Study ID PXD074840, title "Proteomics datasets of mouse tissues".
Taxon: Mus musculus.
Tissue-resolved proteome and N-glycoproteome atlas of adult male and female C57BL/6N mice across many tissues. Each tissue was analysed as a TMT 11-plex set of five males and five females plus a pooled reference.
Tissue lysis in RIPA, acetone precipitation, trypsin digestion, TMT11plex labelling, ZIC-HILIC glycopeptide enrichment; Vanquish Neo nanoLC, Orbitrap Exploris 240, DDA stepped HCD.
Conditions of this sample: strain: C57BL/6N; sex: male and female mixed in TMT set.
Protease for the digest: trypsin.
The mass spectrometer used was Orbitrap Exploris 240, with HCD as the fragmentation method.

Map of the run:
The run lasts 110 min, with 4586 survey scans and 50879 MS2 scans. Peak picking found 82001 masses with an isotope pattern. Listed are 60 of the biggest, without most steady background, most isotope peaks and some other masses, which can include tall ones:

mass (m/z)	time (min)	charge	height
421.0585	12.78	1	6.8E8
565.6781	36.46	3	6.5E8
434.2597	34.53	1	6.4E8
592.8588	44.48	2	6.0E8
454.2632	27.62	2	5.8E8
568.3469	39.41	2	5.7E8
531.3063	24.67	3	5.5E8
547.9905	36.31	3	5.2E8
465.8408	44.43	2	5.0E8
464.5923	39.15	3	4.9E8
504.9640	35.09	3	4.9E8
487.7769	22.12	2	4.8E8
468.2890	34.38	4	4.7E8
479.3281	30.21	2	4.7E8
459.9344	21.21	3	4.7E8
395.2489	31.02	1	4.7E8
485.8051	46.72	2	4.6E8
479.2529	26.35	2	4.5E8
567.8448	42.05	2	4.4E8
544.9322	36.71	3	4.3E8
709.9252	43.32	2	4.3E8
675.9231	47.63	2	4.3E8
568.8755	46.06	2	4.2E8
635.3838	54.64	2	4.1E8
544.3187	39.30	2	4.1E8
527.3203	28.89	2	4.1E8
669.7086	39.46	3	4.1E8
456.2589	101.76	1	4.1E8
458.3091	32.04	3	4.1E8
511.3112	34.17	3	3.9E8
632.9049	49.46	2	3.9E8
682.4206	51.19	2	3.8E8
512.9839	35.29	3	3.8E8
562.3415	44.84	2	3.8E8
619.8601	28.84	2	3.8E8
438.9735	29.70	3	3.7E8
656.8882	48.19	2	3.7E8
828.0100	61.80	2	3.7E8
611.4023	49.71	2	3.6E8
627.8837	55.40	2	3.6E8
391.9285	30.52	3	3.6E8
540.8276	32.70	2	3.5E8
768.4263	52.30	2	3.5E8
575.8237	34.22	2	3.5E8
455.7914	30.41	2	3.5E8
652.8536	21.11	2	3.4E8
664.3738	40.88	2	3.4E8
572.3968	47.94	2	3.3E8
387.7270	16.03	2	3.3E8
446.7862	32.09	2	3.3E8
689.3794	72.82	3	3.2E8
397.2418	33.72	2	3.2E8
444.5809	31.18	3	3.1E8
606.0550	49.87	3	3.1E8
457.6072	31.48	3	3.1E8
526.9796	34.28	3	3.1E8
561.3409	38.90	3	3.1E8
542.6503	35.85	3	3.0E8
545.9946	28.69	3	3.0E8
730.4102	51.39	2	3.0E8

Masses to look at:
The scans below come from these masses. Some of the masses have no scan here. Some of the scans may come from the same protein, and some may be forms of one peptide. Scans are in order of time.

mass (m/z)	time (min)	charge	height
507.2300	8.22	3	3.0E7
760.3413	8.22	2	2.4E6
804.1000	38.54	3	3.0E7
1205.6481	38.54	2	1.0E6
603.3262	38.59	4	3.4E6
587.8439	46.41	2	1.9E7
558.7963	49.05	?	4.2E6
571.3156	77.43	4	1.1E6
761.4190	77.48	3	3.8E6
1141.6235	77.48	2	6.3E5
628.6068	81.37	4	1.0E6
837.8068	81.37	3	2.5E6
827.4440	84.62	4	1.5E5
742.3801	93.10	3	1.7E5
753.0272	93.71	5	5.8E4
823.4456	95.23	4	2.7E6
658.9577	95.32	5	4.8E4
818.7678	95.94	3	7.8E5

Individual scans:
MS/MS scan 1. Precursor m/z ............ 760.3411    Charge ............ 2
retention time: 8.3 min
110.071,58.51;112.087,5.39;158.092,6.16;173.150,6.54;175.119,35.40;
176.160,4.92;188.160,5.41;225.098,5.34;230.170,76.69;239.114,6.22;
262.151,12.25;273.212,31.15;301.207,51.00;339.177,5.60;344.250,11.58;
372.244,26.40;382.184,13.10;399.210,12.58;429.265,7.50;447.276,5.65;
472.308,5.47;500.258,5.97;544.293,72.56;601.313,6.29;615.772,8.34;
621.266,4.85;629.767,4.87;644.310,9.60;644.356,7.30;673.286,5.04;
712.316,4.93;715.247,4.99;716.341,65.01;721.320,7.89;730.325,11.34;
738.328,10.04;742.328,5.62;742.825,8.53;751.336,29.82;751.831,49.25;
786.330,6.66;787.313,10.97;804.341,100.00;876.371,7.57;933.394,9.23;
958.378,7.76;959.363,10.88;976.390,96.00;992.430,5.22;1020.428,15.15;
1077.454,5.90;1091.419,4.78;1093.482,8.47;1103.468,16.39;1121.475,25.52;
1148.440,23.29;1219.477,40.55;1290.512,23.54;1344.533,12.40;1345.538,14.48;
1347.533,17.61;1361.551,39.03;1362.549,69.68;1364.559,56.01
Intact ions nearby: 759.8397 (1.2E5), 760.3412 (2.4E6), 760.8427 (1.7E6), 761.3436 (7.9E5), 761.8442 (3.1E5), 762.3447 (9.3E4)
Fragment ions: y1 = 175.119, y2 = 262.151, y3 = 399.210, y4 = 500.258, y6 = 644.310, y7 = 804.341, y9 = 976.390, y10 = 1091.419, y11 = 1148.440, y12 = 1219.477, b1 = 301.207, b2 = 372.244, b3 = 429.265, b4 = 544.293, b5 = 601.313, b6 = 716.341, b7 = 876.371, b8 = 933.394, b9 = 1020.428, b10 = 1121.475, b11²⁺ = 629.767, b12²⁺ = 673.286, y1-NH3 = 158.092, y3-NH3 = 382.184, y7-H2O = 786.330, y7-NH3 = 787.313, y9-H2O = 958.378, y9-NH3 = 959.363, b10-H2O = 1103.468, a1 = 273.212, a2 = 344.250, a9 = 992.430, a10 = 1093.482, precursor-H2O²⁺ = 751.336, precursor-NH3²⁺ = 751.831, internal HS = 225.098, internal TH = 239.114, imm H = 110.071, imm R-NH3 = 112.087, whole tag = 230.170
Plausible peptides: {"[TMT6plex]-AAGDGDC[Carbamidomethyl]GSTHSR": "99%"}
Protein: Triokinase/FMN cyclase (Tkfc, Q8VC30)

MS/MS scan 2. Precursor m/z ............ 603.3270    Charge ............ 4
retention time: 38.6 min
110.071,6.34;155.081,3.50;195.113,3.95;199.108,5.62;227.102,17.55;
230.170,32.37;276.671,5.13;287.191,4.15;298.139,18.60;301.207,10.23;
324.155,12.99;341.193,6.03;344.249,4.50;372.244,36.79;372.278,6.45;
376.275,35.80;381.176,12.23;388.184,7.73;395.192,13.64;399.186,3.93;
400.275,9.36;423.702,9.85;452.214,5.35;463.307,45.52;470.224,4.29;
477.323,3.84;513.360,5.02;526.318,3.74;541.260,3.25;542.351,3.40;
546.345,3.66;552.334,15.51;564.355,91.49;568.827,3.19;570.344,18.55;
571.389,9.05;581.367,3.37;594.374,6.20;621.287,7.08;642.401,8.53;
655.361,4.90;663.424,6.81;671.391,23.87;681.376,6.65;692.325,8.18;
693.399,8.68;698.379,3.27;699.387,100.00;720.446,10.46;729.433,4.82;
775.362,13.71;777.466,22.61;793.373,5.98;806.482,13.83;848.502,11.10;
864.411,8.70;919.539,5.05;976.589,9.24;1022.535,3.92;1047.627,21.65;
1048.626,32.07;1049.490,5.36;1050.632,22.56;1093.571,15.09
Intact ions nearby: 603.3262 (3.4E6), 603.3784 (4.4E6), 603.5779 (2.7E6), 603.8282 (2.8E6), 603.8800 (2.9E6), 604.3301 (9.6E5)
Fragment ions: y1 = 376.275, y2 = 463.307, y3 = 564.355, y4 = 663.424, y5 = 720.446, y6 = 777.466, y7 = 848.502, y8 = 919.539, b1 = 301.207, b2 = 372.244, b4 = 570.344, b5 = 699.387, b8 = 1022.535, b9 = 1093.571, y3-H2O = 546.345, b4-H2O = 552.334, b5-H2O = 681.376, a2 = 344.249, a4 = 542.351, a5 = 671.391, internal PP = 195.113, internal PT = 199.108, internal EP = 227.102, internal PEA = 298.139, internal EPP = 324.155, internal PPEA = 395.192, internal APTE = 399.186, internal PEATA = 470.224, internal PEATAA = 541.260, internal PPEAPE = 621.287, whole tag = 230.170
Plausible peptides: {"[TMT6plex]-AAPTEPPEAPEATAAGGVTSK[TMT6plex]": "99%"}
Protein: Triokinase/FMN cyclase (Tkfc, Q8VC30)

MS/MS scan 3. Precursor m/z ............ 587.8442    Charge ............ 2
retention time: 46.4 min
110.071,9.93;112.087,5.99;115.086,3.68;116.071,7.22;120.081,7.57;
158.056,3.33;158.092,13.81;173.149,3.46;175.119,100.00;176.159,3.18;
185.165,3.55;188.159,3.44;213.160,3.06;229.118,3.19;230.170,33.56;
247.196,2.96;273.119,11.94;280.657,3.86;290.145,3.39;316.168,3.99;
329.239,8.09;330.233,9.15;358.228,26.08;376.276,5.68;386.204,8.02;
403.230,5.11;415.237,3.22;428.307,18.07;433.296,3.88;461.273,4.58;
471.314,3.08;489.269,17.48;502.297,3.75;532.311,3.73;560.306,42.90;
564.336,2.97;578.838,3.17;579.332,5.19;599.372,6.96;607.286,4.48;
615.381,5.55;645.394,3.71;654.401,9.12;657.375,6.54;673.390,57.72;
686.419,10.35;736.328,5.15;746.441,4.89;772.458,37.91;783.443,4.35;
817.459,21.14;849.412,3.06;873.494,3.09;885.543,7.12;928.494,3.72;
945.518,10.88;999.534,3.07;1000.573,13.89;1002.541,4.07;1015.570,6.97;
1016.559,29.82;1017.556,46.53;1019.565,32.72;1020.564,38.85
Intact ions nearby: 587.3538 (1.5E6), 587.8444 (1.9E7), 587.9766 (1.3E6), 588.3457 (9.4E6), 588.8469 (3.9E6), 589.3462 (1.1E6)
Fragment ions: y1 = 175.119, y2 = 290.145, y3 = 403.230, y4 = 502.297, y5 = 615.381, y6 = 686.419, y7 = 817.459, b1 = 358.228, b2 = 489.269, b3 = 560.306, b4 = 673.390, b5 = 772.458, b6 = 885.543, b7 = 1000.573, y1-NH3 = 158.092, y2-NH3 = 273.119, y3-NH3 = 386.204, a1 = 330.233, a2 = 461.273, a3 = 532.311, a4 = 645.394, precursor-H2O²⁺ = 578.838, precursor-NH3²⁺ = 579.332, internal LV-CO = 185.165, internal LV = 213.160, internal LD = 229.118, internal MAL = 316.168, internal MALV = 415.237, imm R-NH3 = 112.087, whole tag = 230.170
Plausible peptides: {"[TMT6plex]-QMALVLDR": "99%"}
Protein: Triokinase/FMN cyclase (Tkfc, Q8VC30)
Probable second peptide in the scan: [TMT6plex]-VVPEEQLEAETMR (3+, m/z 587.31): b2 = 428.307, y5 = 607.286, b4 = 654.401, y6 = 736.328, b5 = 783.443, y7 = 849.412

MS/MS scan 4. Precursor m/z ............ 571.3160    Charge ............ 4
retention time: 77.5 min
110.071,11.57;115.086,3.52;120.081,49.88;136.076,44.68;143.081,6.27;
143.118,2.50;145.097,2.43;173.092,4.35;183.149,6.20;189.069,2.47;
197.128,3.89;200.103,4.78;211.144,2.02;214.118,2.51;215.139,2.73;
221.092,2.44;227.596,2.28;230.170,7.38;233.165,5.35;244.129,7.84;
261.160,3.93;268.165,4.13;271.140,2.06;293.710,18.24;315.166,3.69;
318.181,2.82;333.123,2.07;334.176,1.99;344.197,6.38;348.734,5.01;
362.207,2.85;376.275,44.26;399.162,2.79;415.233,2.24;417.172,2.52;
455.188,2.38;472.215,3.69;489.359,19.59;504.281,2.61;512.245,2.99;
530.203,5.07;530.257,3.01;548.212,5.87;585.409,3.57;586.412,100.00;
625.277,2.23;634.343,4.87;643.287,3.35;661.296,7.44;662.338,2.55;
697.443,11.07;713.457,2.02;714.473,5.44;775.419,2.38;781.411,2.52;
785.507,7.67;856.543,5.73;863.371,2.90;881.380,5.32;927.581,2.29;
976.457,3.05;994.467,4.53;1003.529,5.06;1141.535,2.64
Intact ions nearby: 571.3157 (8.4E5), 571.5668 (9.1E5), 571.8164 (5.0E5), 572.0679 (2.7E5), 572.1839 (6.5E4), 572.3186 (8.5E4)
Fragment ions: y1 = 376.275, y2 = 489.359, y3 = 586.412, y3²⁺ = 293.710, y4 = 714.473, y5 = 785.507, y6 = 856.543, y7 = 927.581, b2 = 189.069, b4 = 333.123, b7 = 548.212, b8 = 661.296, b10 = 881.380, b11 = 994.467, b12 = 1141.535, y4-NH3 = 697.443, b7-H2O = 530.203, b8-H2O = 643.287, b10-H2O = 863.371, b11-H2O = 976.457, internal AA-CO = 115.086, internal AA = 143.081, internal TA-CO = 145.097, internal TA = 173.092, internal PL-CO = 183.149, internal LT-H2O = 197.128, internal AQ = 200.103, internal PL = 211.144, internal AAA = 214.118, internal LT = 215.139, internal YG = 221.092, internal LF-CO = 233.165, internal TAA = 244.129, internal LF = 261.160, internal AAQ = 271.140, internal TAAA = 315.166, internal GLF = 318.181, internal LYG = 334.176, internal FLT-H2O = 344.197, internal FLT = 362.207, imm F = 120.081, imm Y = 136.076, whole tag = 230.170
Plausible peptides: {"MGGSSGALYGLFLTAAAQPLK[TMT6plex]": "99%"}
Protein: Triokinase/FMN cyclase (Tkfc, Q8VC30)

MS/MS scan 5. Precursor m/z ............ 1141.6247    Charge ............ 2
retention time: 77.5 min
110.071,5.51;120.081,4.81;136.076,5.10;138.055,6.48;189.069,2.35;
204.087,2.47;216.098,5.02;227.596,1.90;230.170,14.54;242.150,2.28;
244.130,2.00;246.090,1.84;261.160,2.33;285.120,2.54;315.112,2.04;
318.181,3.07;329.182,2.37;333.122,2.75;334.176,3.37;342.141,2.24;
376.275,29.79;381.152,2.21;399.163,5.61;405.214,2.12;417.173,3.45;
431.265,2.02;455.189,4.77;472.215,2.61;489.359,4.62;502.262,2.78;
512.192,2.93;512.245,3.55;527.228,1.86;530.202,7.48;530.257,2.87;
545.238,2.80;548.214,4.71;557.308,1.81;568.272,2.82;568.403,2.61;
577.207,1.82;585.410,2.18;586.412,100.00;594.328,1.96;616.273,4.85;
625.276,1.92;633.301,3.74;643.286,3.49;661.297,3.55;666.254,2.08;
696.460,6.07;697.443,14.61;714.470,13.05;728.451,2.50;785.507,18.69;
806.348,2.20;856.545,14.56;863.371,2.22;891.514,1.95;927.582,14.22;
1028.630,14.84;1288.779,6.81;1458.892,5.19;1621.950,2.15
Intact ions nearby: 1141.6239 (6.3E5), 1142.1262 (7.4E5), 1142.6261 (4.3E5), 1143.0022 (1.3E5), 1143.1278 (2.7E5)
Same neutral mass as scan 4, in a different charge state and at about the same time. Recurring here: scan 4's b8, y1, y2, y3, y4, y5, y6 and y7.
Fragment ions: y1 = 376.275, y2 = 489.359, y3 = 586.412, y4 = 714.470, y5 = 785.507, y6 = 856.545, y7 = 927.582, y8 = 1028.630, y10 = 1288.779, y12 = 1458.892, y13 = 1621.950, b2 = 189.069, b3 = 246.090, b4 = 333.122, b7 = 548.214, b8 = 661.297, y3-H2O = 568.403, y4-H2O = 696.460, y4-NH3 = 697.443, b4-H2O = 315.112, b7-H2O = 530.202, b8-H2O = 643.286, b9-H2O = 806.348, b10-H2O = 863.371, a8 = 633.301, internal SGA = 216.098, internal GAL = 242.150, internal TAA = 244.130, internal LF = 261.160, internal GLF = 318.181, internal SGAL = 329.182, internal LYG = 334.176, internal GALY = 405.214, internal GLFL = 431.265, imm F = 120.081, imm Y = 136.076, whole tag = 230.170
Plausible peptides: {"MGGSSGALYGLFLTAAAQPLK[TMT6plex]": "99%"}
Protein: Triokinase/FMN cyclase (Tkfc, Q8VC30)

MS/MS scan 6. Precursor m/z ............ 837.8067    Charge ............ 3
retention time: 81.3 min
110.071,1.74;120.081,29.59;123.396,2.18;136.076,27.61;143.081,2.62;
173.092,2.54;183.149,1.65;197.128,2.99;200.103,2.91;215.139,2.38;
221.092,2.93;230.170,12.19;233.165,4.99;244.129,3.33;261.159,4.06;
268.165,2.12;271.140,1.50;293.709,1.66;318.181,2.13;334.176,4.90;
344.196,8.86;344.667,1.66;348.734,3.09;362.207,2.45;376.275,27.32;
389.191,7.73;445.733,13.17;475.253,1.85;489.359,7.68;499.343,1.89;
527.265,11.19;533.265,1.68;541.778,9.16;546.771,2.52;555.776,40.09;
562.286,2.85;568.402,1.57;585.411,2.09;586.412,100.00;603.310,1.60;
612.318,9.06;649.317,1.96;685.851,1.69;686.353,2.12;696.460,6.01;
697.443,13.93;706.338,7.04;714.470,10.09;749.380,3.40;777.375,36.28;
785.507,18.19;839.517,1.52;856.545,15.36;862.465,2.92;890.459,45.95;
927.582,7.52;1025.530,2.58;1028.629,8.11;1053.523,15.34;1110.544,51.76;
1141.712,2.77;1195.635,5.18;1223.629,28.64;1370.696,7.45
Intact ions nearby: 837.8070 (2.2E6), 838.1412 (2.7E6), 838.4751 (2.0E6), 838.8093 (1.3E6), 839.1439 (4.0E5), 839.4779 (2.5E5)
Against scan 4, the neutral mass is about 229.16 Da heavier. Recurring here: that scan's y1, y2, y3, y3²⁺, y4, y5, y6 and y7. Moved by the same mass: scan 4's b4 to 562.286, b7 to 777.375, b8 to 890.459, b10 to 1110.544, b11 to 1223.629.
Fragment ions: y1 = 376.275, y2 = 489.359, y3 = 586.412, y3²⁺ = 293.709, y4 = 714.470, y5 = 785.507, y6 = 856.545, y7 = 927.582, y8 = 1028.629, y9 = 1141.712, b3 = 475.253, b4 = 562.286, b5 = 649.317, b6 = 706.338, b7 = 777.375, b8 = 890.459, b9 = 1053.523, b10 = 1110.544, b11 = 1223.629, b12 = 1370.696, y3-H2O = 568.402, y4-H2O = 696.460, y4-NH3 = 697.443, y6-NH3 = 839.517, a7 = 749.380, a8 = 862.465, a9 = 1025.530, a11 = 1195.635, internal AA = 143.081, internal TA = 173.092, internal LT-H2O = 197.128, internal AQ = 200.103, internal LT = 215.139, internal YG = 221.092, internal LF-CO = 233.165, internal TAA = 244.129, internal LF = 261.159, internal AAQ = 271.140, internal GLF = 318.181, internal LYG = 334.176, internal FLT-H2O = 344.196, internal FLT = 362.207, imm F = 120.081, imm Y = 136.076, whole tag = 230.170
Plausible peptides: {"[TMT6plex]-MGGSSGALYGLFLTAAAQPLK[TMT6plex]": "99%"}
Protein: Triokinase/FMN cyclase (Tkfc, Q8VC30)

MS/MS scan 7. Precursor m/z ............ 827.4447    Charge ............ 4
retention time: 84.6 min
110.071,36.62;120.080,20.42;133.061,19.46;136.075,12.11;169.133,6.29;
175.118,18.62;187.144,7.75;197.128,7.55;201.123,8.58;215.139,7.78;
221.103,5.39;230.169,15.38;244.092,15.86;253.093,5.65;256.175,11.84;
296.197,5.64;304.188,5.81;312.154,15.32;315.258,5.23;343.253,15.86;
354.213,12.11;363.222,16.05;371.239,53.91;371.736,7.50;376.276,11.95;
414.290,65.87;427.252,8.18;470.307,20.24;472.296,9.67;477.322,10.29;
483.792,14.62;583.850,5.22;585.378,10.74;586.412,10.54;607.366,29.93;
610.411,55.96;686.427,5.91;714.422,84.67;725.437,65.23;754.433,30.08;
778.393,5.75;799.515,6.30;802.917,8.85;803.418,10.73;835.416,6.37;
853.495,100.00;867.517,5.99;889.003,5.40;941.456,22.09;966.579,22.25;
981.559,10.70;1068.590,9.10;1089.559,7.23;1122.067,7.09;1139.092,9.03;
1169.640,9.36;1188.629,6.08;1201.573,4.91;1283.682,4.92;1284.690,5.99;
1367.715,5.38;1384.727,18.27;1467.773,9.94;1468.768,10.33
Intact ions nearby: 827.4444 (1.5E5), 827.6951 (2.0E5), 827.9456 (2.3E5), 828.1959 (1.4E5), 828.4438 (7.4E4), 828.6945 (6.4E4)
Fragment ions: y1 = 175.118, y3 = 371.239, y4 = 470.307, y5 = 607.366, y5²⁺ = 304.188, y6 = 754.433, y7 = 867.517, y8 = 981.559, y9 = 1068.590, y10 = 1169.640, y11 = 1283.682, y12 = 1384.727, b1 = 343.253, b2 = 414.290, b4 = 610.411, b5 = 725.437, b6 = 853.495, b7 = 966.579, b24²⁺ = 1468.768, y2-H2O = 256.175, y3-NH3 = 354.213, y12-NH3 = 1367.715, y13-CH4SO = 1467.773, a1 = 315.258, internal PV-CO = 169.133, internal TL-CO = 187.144, internal PV = 197.128, internal VT = 201.123, internal TL = 215.139, internal DQ = 244.092, internal DH = 253.093, internal VPV = 296.197, internal PVD = 312.154, imm H = 110.071, imm F = 120.080, whole tag = 230.169, y11 iso1 = 1284.690
Plausible peptides: {"[TMT6plex]-IAPVDQIVTLMLDHM[Oxidation]TNTSNIFHVPVR": "50%", "[TMT6plex]-IAPVDQIVTLM[Oxidation]LDHMTNTSNIFHVPVR": "45%"}
Protein: Triokinase/FMN cyclase (Tkfc, Q8VC30)

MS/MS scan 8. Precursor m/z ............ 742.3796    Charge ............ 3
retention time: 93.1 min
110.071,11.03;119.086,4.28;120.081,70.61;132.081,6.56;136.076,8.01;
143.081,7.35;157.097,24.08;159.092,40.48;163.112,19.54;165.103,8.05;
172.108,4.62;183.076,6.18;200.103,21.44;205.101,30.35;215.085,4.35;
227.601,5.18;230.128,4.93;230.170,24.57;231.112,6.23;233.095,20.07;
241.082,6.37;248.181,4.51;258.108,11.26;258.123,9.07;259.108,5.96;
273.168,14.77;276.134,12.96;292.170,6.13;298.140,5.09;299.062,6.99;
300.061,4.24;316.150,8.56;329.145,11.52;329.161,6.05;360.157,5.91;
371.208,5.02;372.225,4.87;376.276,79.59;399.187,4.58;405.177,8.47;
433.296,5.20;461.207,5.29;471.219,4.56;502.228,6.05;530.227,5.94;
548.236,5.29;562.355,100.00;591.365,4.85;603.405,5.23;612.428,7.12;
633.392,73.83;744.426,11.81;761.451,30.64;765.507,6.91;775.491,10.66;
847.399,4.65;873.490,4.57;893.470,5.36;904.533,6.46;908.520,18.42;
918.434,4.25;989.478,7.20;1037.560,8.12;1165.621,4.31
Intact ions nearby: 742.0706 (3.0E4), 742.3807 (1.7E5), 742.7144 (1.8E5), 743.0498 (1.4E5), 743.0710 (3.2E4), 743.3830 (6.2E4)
Fragment ions: y1 = 376.276, y2 = 562.355, y3 = 633.392, y4 = 761.451, y5 = 908.520, y6 = 1037.560, y7 = 1165.621, b2 = 233.095, b4 = 461.207, b5 = 548.236, b7 = 847.399, b8 = 918.434, b9 = 989.478, y2-NH3²⁺ = 273.168, y4-NH3 = 744.426, b2-H2O = 215.085, b5-H2O = 530.227, a2 = 205.101, internal AA = 143.081, internal AQ-CO = 172.108, internal AQ = 200.103, internal WA-CO = 230.128, internal QE = 258.108, internal WA = 258.123, internal FQ = 276.134, internal LDS-H2O = 298.140, internal LDS = 316.150, internal AQE = 329.145, internal WAA = 329.161, internal MLD = 360.157, internal LWA = 371.208, internal QEF = 405.177, internal DSLW = 502.228, imm F = 120.081, imm W = 159.092, whole tag = 230.170
Plausible peptides: {"TMLDSLWAAAQEFQAWK[TMT6plex]": "99%"}
Protein: Triokinase/FMN cyclase (Tkfc, Q8VC30)

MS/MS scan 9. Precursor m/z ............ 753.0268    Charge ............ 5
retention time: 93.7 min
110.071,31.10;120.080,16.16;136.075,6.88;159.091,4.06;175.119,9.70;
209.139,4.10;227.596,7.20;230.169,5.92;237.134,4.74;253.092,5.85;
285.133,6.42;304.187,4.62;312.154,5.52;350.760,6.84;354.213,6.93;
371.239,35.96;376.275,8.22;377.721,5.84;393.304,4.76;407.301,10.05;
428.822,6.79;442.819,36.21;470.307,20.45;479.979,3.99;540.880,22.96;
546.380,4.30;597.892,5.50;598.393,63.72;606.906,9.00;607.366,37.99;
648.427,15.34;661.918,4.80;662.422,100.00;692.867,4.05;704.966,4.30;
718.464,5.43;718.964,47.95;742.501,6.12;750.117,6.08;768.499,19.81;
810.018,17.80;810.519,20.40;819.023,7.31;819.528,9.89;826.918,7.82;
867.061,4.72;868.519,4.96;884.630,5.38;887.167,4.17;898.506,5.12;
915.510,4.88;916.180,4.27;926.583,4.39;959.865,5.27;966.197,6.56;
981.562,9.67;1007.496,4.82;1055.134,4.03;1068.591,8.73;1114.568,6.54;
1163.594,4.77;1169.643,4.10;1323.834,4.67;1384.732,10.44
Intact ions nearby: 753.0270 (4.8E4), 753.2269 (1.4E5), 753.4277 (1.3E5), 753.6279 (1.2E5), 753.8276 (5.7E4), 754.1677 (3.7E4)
Fragment ions: y1 = 175.119, y3 = 371.239, y4 = 470.307, y5 = 607.366, y5²⁺ = 304.187, y6²⁺ = 377.721, y8 = 981.562, y9 = 1068.591, y10 = 1169.643, y12 = 1384.732, y12²⁺ = 692.867, y14²⁺ = 826.918, b2²⁺ = 350.760, b3²⁺ = 407.301, b4 = 884.630, b4²⁺ = 442.819, b6²⁺ = 540.880, b7²⁺ = 598.393, b8 = 1323.834, b8²⁺ = 662.422, b9²⁺ = 718.964, b10²⁺ = 768.499, b11²⁺ = 819.023, b15²⁺ = 1055.134, b20³⁺ = 898.506, y3-NH3 = 354.213, b11-H2O²⁺ = 810.018, internal HV-CO = 209.139, internal HV = 237.134, internal DH = 253.092, internal FH = 285.133, internal PVD = 312.154, imm H = 110.071, imm F = 120.080, whole tag = 230.169, b11-H2O²⁺ iso1 = 810.519, b11²⁺ iso1 = 819.528
Plausible peptides: {"[TMT6plex]-IK[TMT6plex]IAPVDQIVTLMLDHMTNTSNIFHVPVR": "99%"}
Protein: Triokinase/FMN cyclase (Tkfc, Q8VC30)

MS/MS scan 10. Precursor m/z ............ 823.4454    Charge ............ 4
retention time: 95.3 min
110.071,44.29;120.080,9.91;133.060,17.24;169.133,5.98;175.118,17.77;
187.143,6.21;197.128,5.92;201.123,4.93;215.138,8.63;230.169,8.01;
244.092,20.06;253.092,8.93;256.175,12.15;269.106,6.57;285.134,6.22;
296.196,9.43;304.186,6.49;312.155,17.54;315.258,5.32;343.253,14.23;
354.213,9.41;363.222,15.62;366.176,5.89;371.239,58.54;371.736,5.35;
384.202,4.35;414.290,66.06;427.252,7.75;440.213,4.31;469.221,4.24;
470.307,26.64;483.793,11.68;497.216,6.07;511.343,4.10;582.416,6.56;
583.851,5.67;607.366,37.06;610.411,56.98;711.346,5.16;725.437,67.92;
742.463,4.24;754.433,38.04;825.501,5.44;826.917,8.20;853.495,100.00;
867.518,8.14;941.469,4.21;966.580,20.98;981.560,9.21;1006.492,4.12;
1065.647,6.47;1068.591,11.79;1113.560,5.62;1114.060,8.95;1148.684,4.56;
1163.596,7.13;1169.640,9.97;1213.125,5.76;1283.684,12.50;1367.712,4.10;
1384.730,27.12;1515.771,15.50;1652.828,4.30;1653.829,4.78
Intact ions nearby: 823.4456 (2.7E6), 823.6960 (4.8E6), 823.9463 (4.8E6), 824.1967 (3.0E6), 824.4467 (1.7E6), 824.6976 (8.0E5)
Compared with scan 9, the neutral mass is about 470.35 Da lighter. Shared peaks include scan 9's y4, y5, y5²⁺, y8, y9, y10, y12 and y14²⁺. Moved by the same mass: scan 9's b4 to 414.290 (b2 here), b8 to 853.495 (b6 here).
Fragment ions: y1 = 175.118, y3 = 371.239, y4 = 470.307, y5 = 607.366, y5²⁺ = 304.186, y6 = 754.433, y7 = 867.518, y8 = 981.560, y9 = 1068.591, y10 = 1169.640, y11 = 1283.684, y12 = 1384.730, y13 = 1515.771, y14 = 1652.828, y14²⁺ = 826.917, y17²⁺ = 1006.492, y19²⁺ = 1113.560, b1 = 343.253, b2 = 414.290, b3 = 511.343, b4 = 610.411, b5 = 725.437, b6 = 853.495, b7 = 966.580, b8 = 1065.647, y2-H2O = 256.175, y3-NH3 = 354.213, y12-NH3 = 1367.712, b9-H2O = 1148.684, a1 = 315.258, a4 = 582.416, a6 = 825.501, internal PV-CO = 169.133, internal TL-CO = 187.143, internal PV = 197.128, internal VT = 201.123, internal TL = 215.138, internal DQ = 244.092, internal DH = 253.092, internal HM = 269.106, internal FH = 285.134, internal VPV = 296.196, internal PVD = 312.155, internal LDH = 366.176, internal FHV = 384.202, internal PVDQ = 440.213, internal MLDH = 497.216, imm H = 110.071, imm F = 120.080, whole tag = 230.169, y19²⁺ iso1 = 1114.060, y14 iso1 = 1653.829
Plausible peptides: {"[TMT6plex]-IAPVDQIVTLMLDHMTNTSNIFHVPVR": "99%"}
Protein: Triokinase/FMN cyclase (Tkfc, Q8VC30)

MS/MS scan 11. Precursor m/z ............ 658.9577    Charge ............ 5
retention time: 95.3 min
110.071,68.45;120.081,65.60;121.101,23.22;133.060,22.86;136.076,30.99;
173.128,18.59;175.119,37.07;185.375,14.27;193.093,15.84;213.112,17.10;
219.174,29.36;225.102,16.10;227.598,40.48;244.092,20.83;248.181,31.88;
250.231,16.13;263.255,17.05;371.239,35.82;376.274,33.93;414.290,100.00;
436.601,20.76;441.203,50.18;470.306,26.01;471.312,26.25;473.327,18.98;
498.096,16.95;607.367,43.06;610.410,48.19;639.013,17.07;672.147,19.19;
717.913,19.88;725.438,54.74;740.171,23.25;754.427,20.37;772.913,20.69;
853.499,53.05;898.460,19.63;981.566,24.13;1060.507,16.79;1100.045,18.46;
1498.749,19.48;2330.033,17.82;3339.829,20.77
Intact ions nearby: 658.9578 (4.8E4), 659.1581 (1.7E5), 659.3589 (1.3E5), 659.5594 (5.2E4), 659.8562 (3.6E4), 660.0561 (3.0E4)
The same neutral mass as scan 10, in a different charge state and at about the same time. The peaks in common include scan 10's b5, b6, y1, y3, y4, y5, y6 and y8.
Fragment ions: y1 = 175.119, y3 = 371.239, y4 = 470.306, y5 = 607.367, y6 = 754.427, y8 = 981.566, b2 = 414.290, b4 = 610.410, b5 = 725.438, b6 = 853.499, y13-NH3 = 1498.749, internal DQ = 244.092, imm H = 110.071, imm F = 120.081
Plausible peptides: {"[TMT6plex]-IAPVDQIVTLMLDHMTNTSNIFHVPVR": "90%"}
Protein: Triokinase/FMN cyclase (Tkfc, Q8VC30)

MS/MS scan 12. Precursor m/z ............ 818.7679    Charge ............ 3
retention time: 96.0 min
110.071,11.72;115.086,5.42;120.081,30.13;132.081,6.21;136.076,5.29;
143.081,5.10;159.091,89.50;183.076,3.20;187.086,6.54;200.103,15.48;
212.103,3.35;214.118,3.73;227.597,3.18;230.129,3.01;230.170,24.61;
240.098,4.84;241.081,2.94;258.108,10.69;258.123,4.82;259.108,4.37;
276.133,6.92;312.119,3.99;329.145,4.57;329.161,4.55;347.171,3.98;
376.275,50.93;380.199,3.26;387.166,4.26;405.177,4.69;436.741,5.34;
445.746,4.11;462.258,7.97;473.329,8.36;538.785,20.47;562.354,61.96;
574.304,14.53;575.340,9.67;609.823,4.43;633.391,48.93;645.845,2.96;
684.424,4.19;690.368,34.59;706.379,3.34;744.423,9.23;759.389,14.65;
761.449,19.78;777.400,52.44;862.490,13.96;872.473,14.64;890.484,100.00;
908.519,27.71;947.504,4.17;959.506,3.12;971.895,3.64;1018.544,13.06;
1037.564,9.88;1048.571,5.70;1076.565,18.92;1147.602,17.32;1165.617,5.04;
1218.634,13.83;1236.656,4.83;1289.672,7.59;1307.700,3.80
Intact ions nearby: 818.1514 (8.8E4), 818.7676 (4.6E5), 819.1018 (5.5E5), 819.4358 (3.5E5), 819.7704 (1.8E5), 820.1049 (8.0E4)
Compared with scan 8, this peptide measures about 229.16 Da heavier. Recurring here: that scan's y1, y2, y3, y4, y5, y6 and y7. Moved by the same mass: scan 8's b2 to 462.258, b4 to 690.368, b5 to 777.400, b7 to 1076.565, b8 to 1147.602.
Fragment ions: y1 = 376.275, y2 = 562.354, y3 = 633.391, y4 = 761.449, y5 = 908.519, y6 = 1037.564, y7 = 1165.617, y8 = 1236.656, y9 = 1307.700, b2 = 462.258, b3 = 575.340, b4 = 690.368, b5 = 777.400, b6 = 890.484, b7 = 1076.565, b8 = 1147.602, b9 = 1218.634, b10 = 1289.672, y4-NH3 = 744.423, y7-H2O²⁺ = 574.304, y8-H2O²⁺ = 609.823, b5-H2O = 759.389, b6-H2O = 872.473, a6 = 862.490, a7 = 1048.571, internal AA-CO = 115.086, internal AA = 143.081, internal AQ = 200.103, internal AAA = 214.118, internal WA-CO = 230.129, internal QE-H2O = 240.098, internal QE = 258.108, internal WA = 258.123, internal FQ = 276.133, internal AQE = 329.145, internal WAA = 329.161, internal FQA = 347.171, internal QEF-H2O = 387.166, internal QEF = 405.177, imm F = 120.081, imm W = 159.091, whole tag = 230.170
Plausible peptides: {"[TMT6plex]-TMLDSLWAAAQEFQAWK[TMT6plex]": "99%"}
Protein: Triokinase/FMN cyclase (Tkfc, Q8VC30)

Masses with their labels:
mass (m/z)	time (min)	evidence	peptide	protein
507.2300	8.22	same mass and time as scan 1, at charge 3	[TMT6plex]-AAGDGDC[Carbamidomethyl]GSTHSR	Tkfc
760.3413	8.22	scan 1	[TMT6plex]-AAGDGDC[Carbamidomethyl]GSTHSR	Tkfc
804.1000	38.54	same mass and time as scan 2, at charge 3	[TMT6plex]-AAPTEPPEAPEATAAGGVTSK[TMT6plex]	Tkfc
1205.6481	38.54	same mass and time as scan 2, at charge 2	[TMT6plex]-AAPTEPPEAPEATAAGGVTSK[TMT6plex]	Tkfc
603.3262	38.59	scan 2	[TMT6plex]-AAPTEPPEAPEATAAGGVTSK[TMT6plex]	Tkfc
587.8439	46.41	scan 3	[TMT6plex]-QMALVLDR	Tkfc
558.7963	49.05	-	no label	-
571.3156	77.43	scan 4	MGGSSGALYGLFLTAAAQPLK[TMT6plex]	Tkfc
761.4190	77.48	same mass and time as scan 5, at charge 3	MGGSSGALYGLFLTAAAQPLK[TMT6plex]	Tkfc
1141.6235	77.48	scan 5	MGGSSGALYGLFLTAAAQPLK[TMT6plex]	Tkfc
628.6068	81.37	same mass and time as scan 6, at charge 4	[TMT6plex]-MGGSSGALYGLFLTAAAQPLK[TMT6plex]	Tkfc
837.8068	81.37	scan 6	[TMT6plex]-MGGSSGALYGLFLTAAAQPLK[TMT6plex]	Tkfc
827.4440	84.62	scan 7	[TMT6plex]-IAPVDQIVTLMLDHM[Oxidation]TNTSNIFHVPVR (site uncertain)	Tkfc
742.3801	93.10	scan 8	TMLDSLWAAAQEFQAWK[TMT6plex]	Tkfc
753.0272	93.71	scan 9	[TMT6plex]-IK[TMT6plex]IAPVDQIVTLMLDHMTNTSNIFHVPVR	Tkfc
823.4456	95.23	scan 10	[TMT6plex]-IAPVDQIVTLMLDHMTNTSNIFHVPVR	Tkfc
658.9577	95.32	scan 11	[TMT6plex]-IAPVDQIVTLMLDHMTNTSNIFHVPVR	Tkfc
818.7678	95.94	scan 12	[TMT6plex]-TMLDSLWAAAQEFQAWK[TMT6plex]	Tkfc

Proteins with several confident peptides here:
- Scans 1, 2, 3, 4, 5, 6, 7, 8, 9, 10, 11 and 12: 7 peptides of Triokinase/FMN cyclase (Tkfc, Q8VC30). These scans cover residues 229-257, 352-380, 398-410, 443-463 and 494-510 of its 578 residues.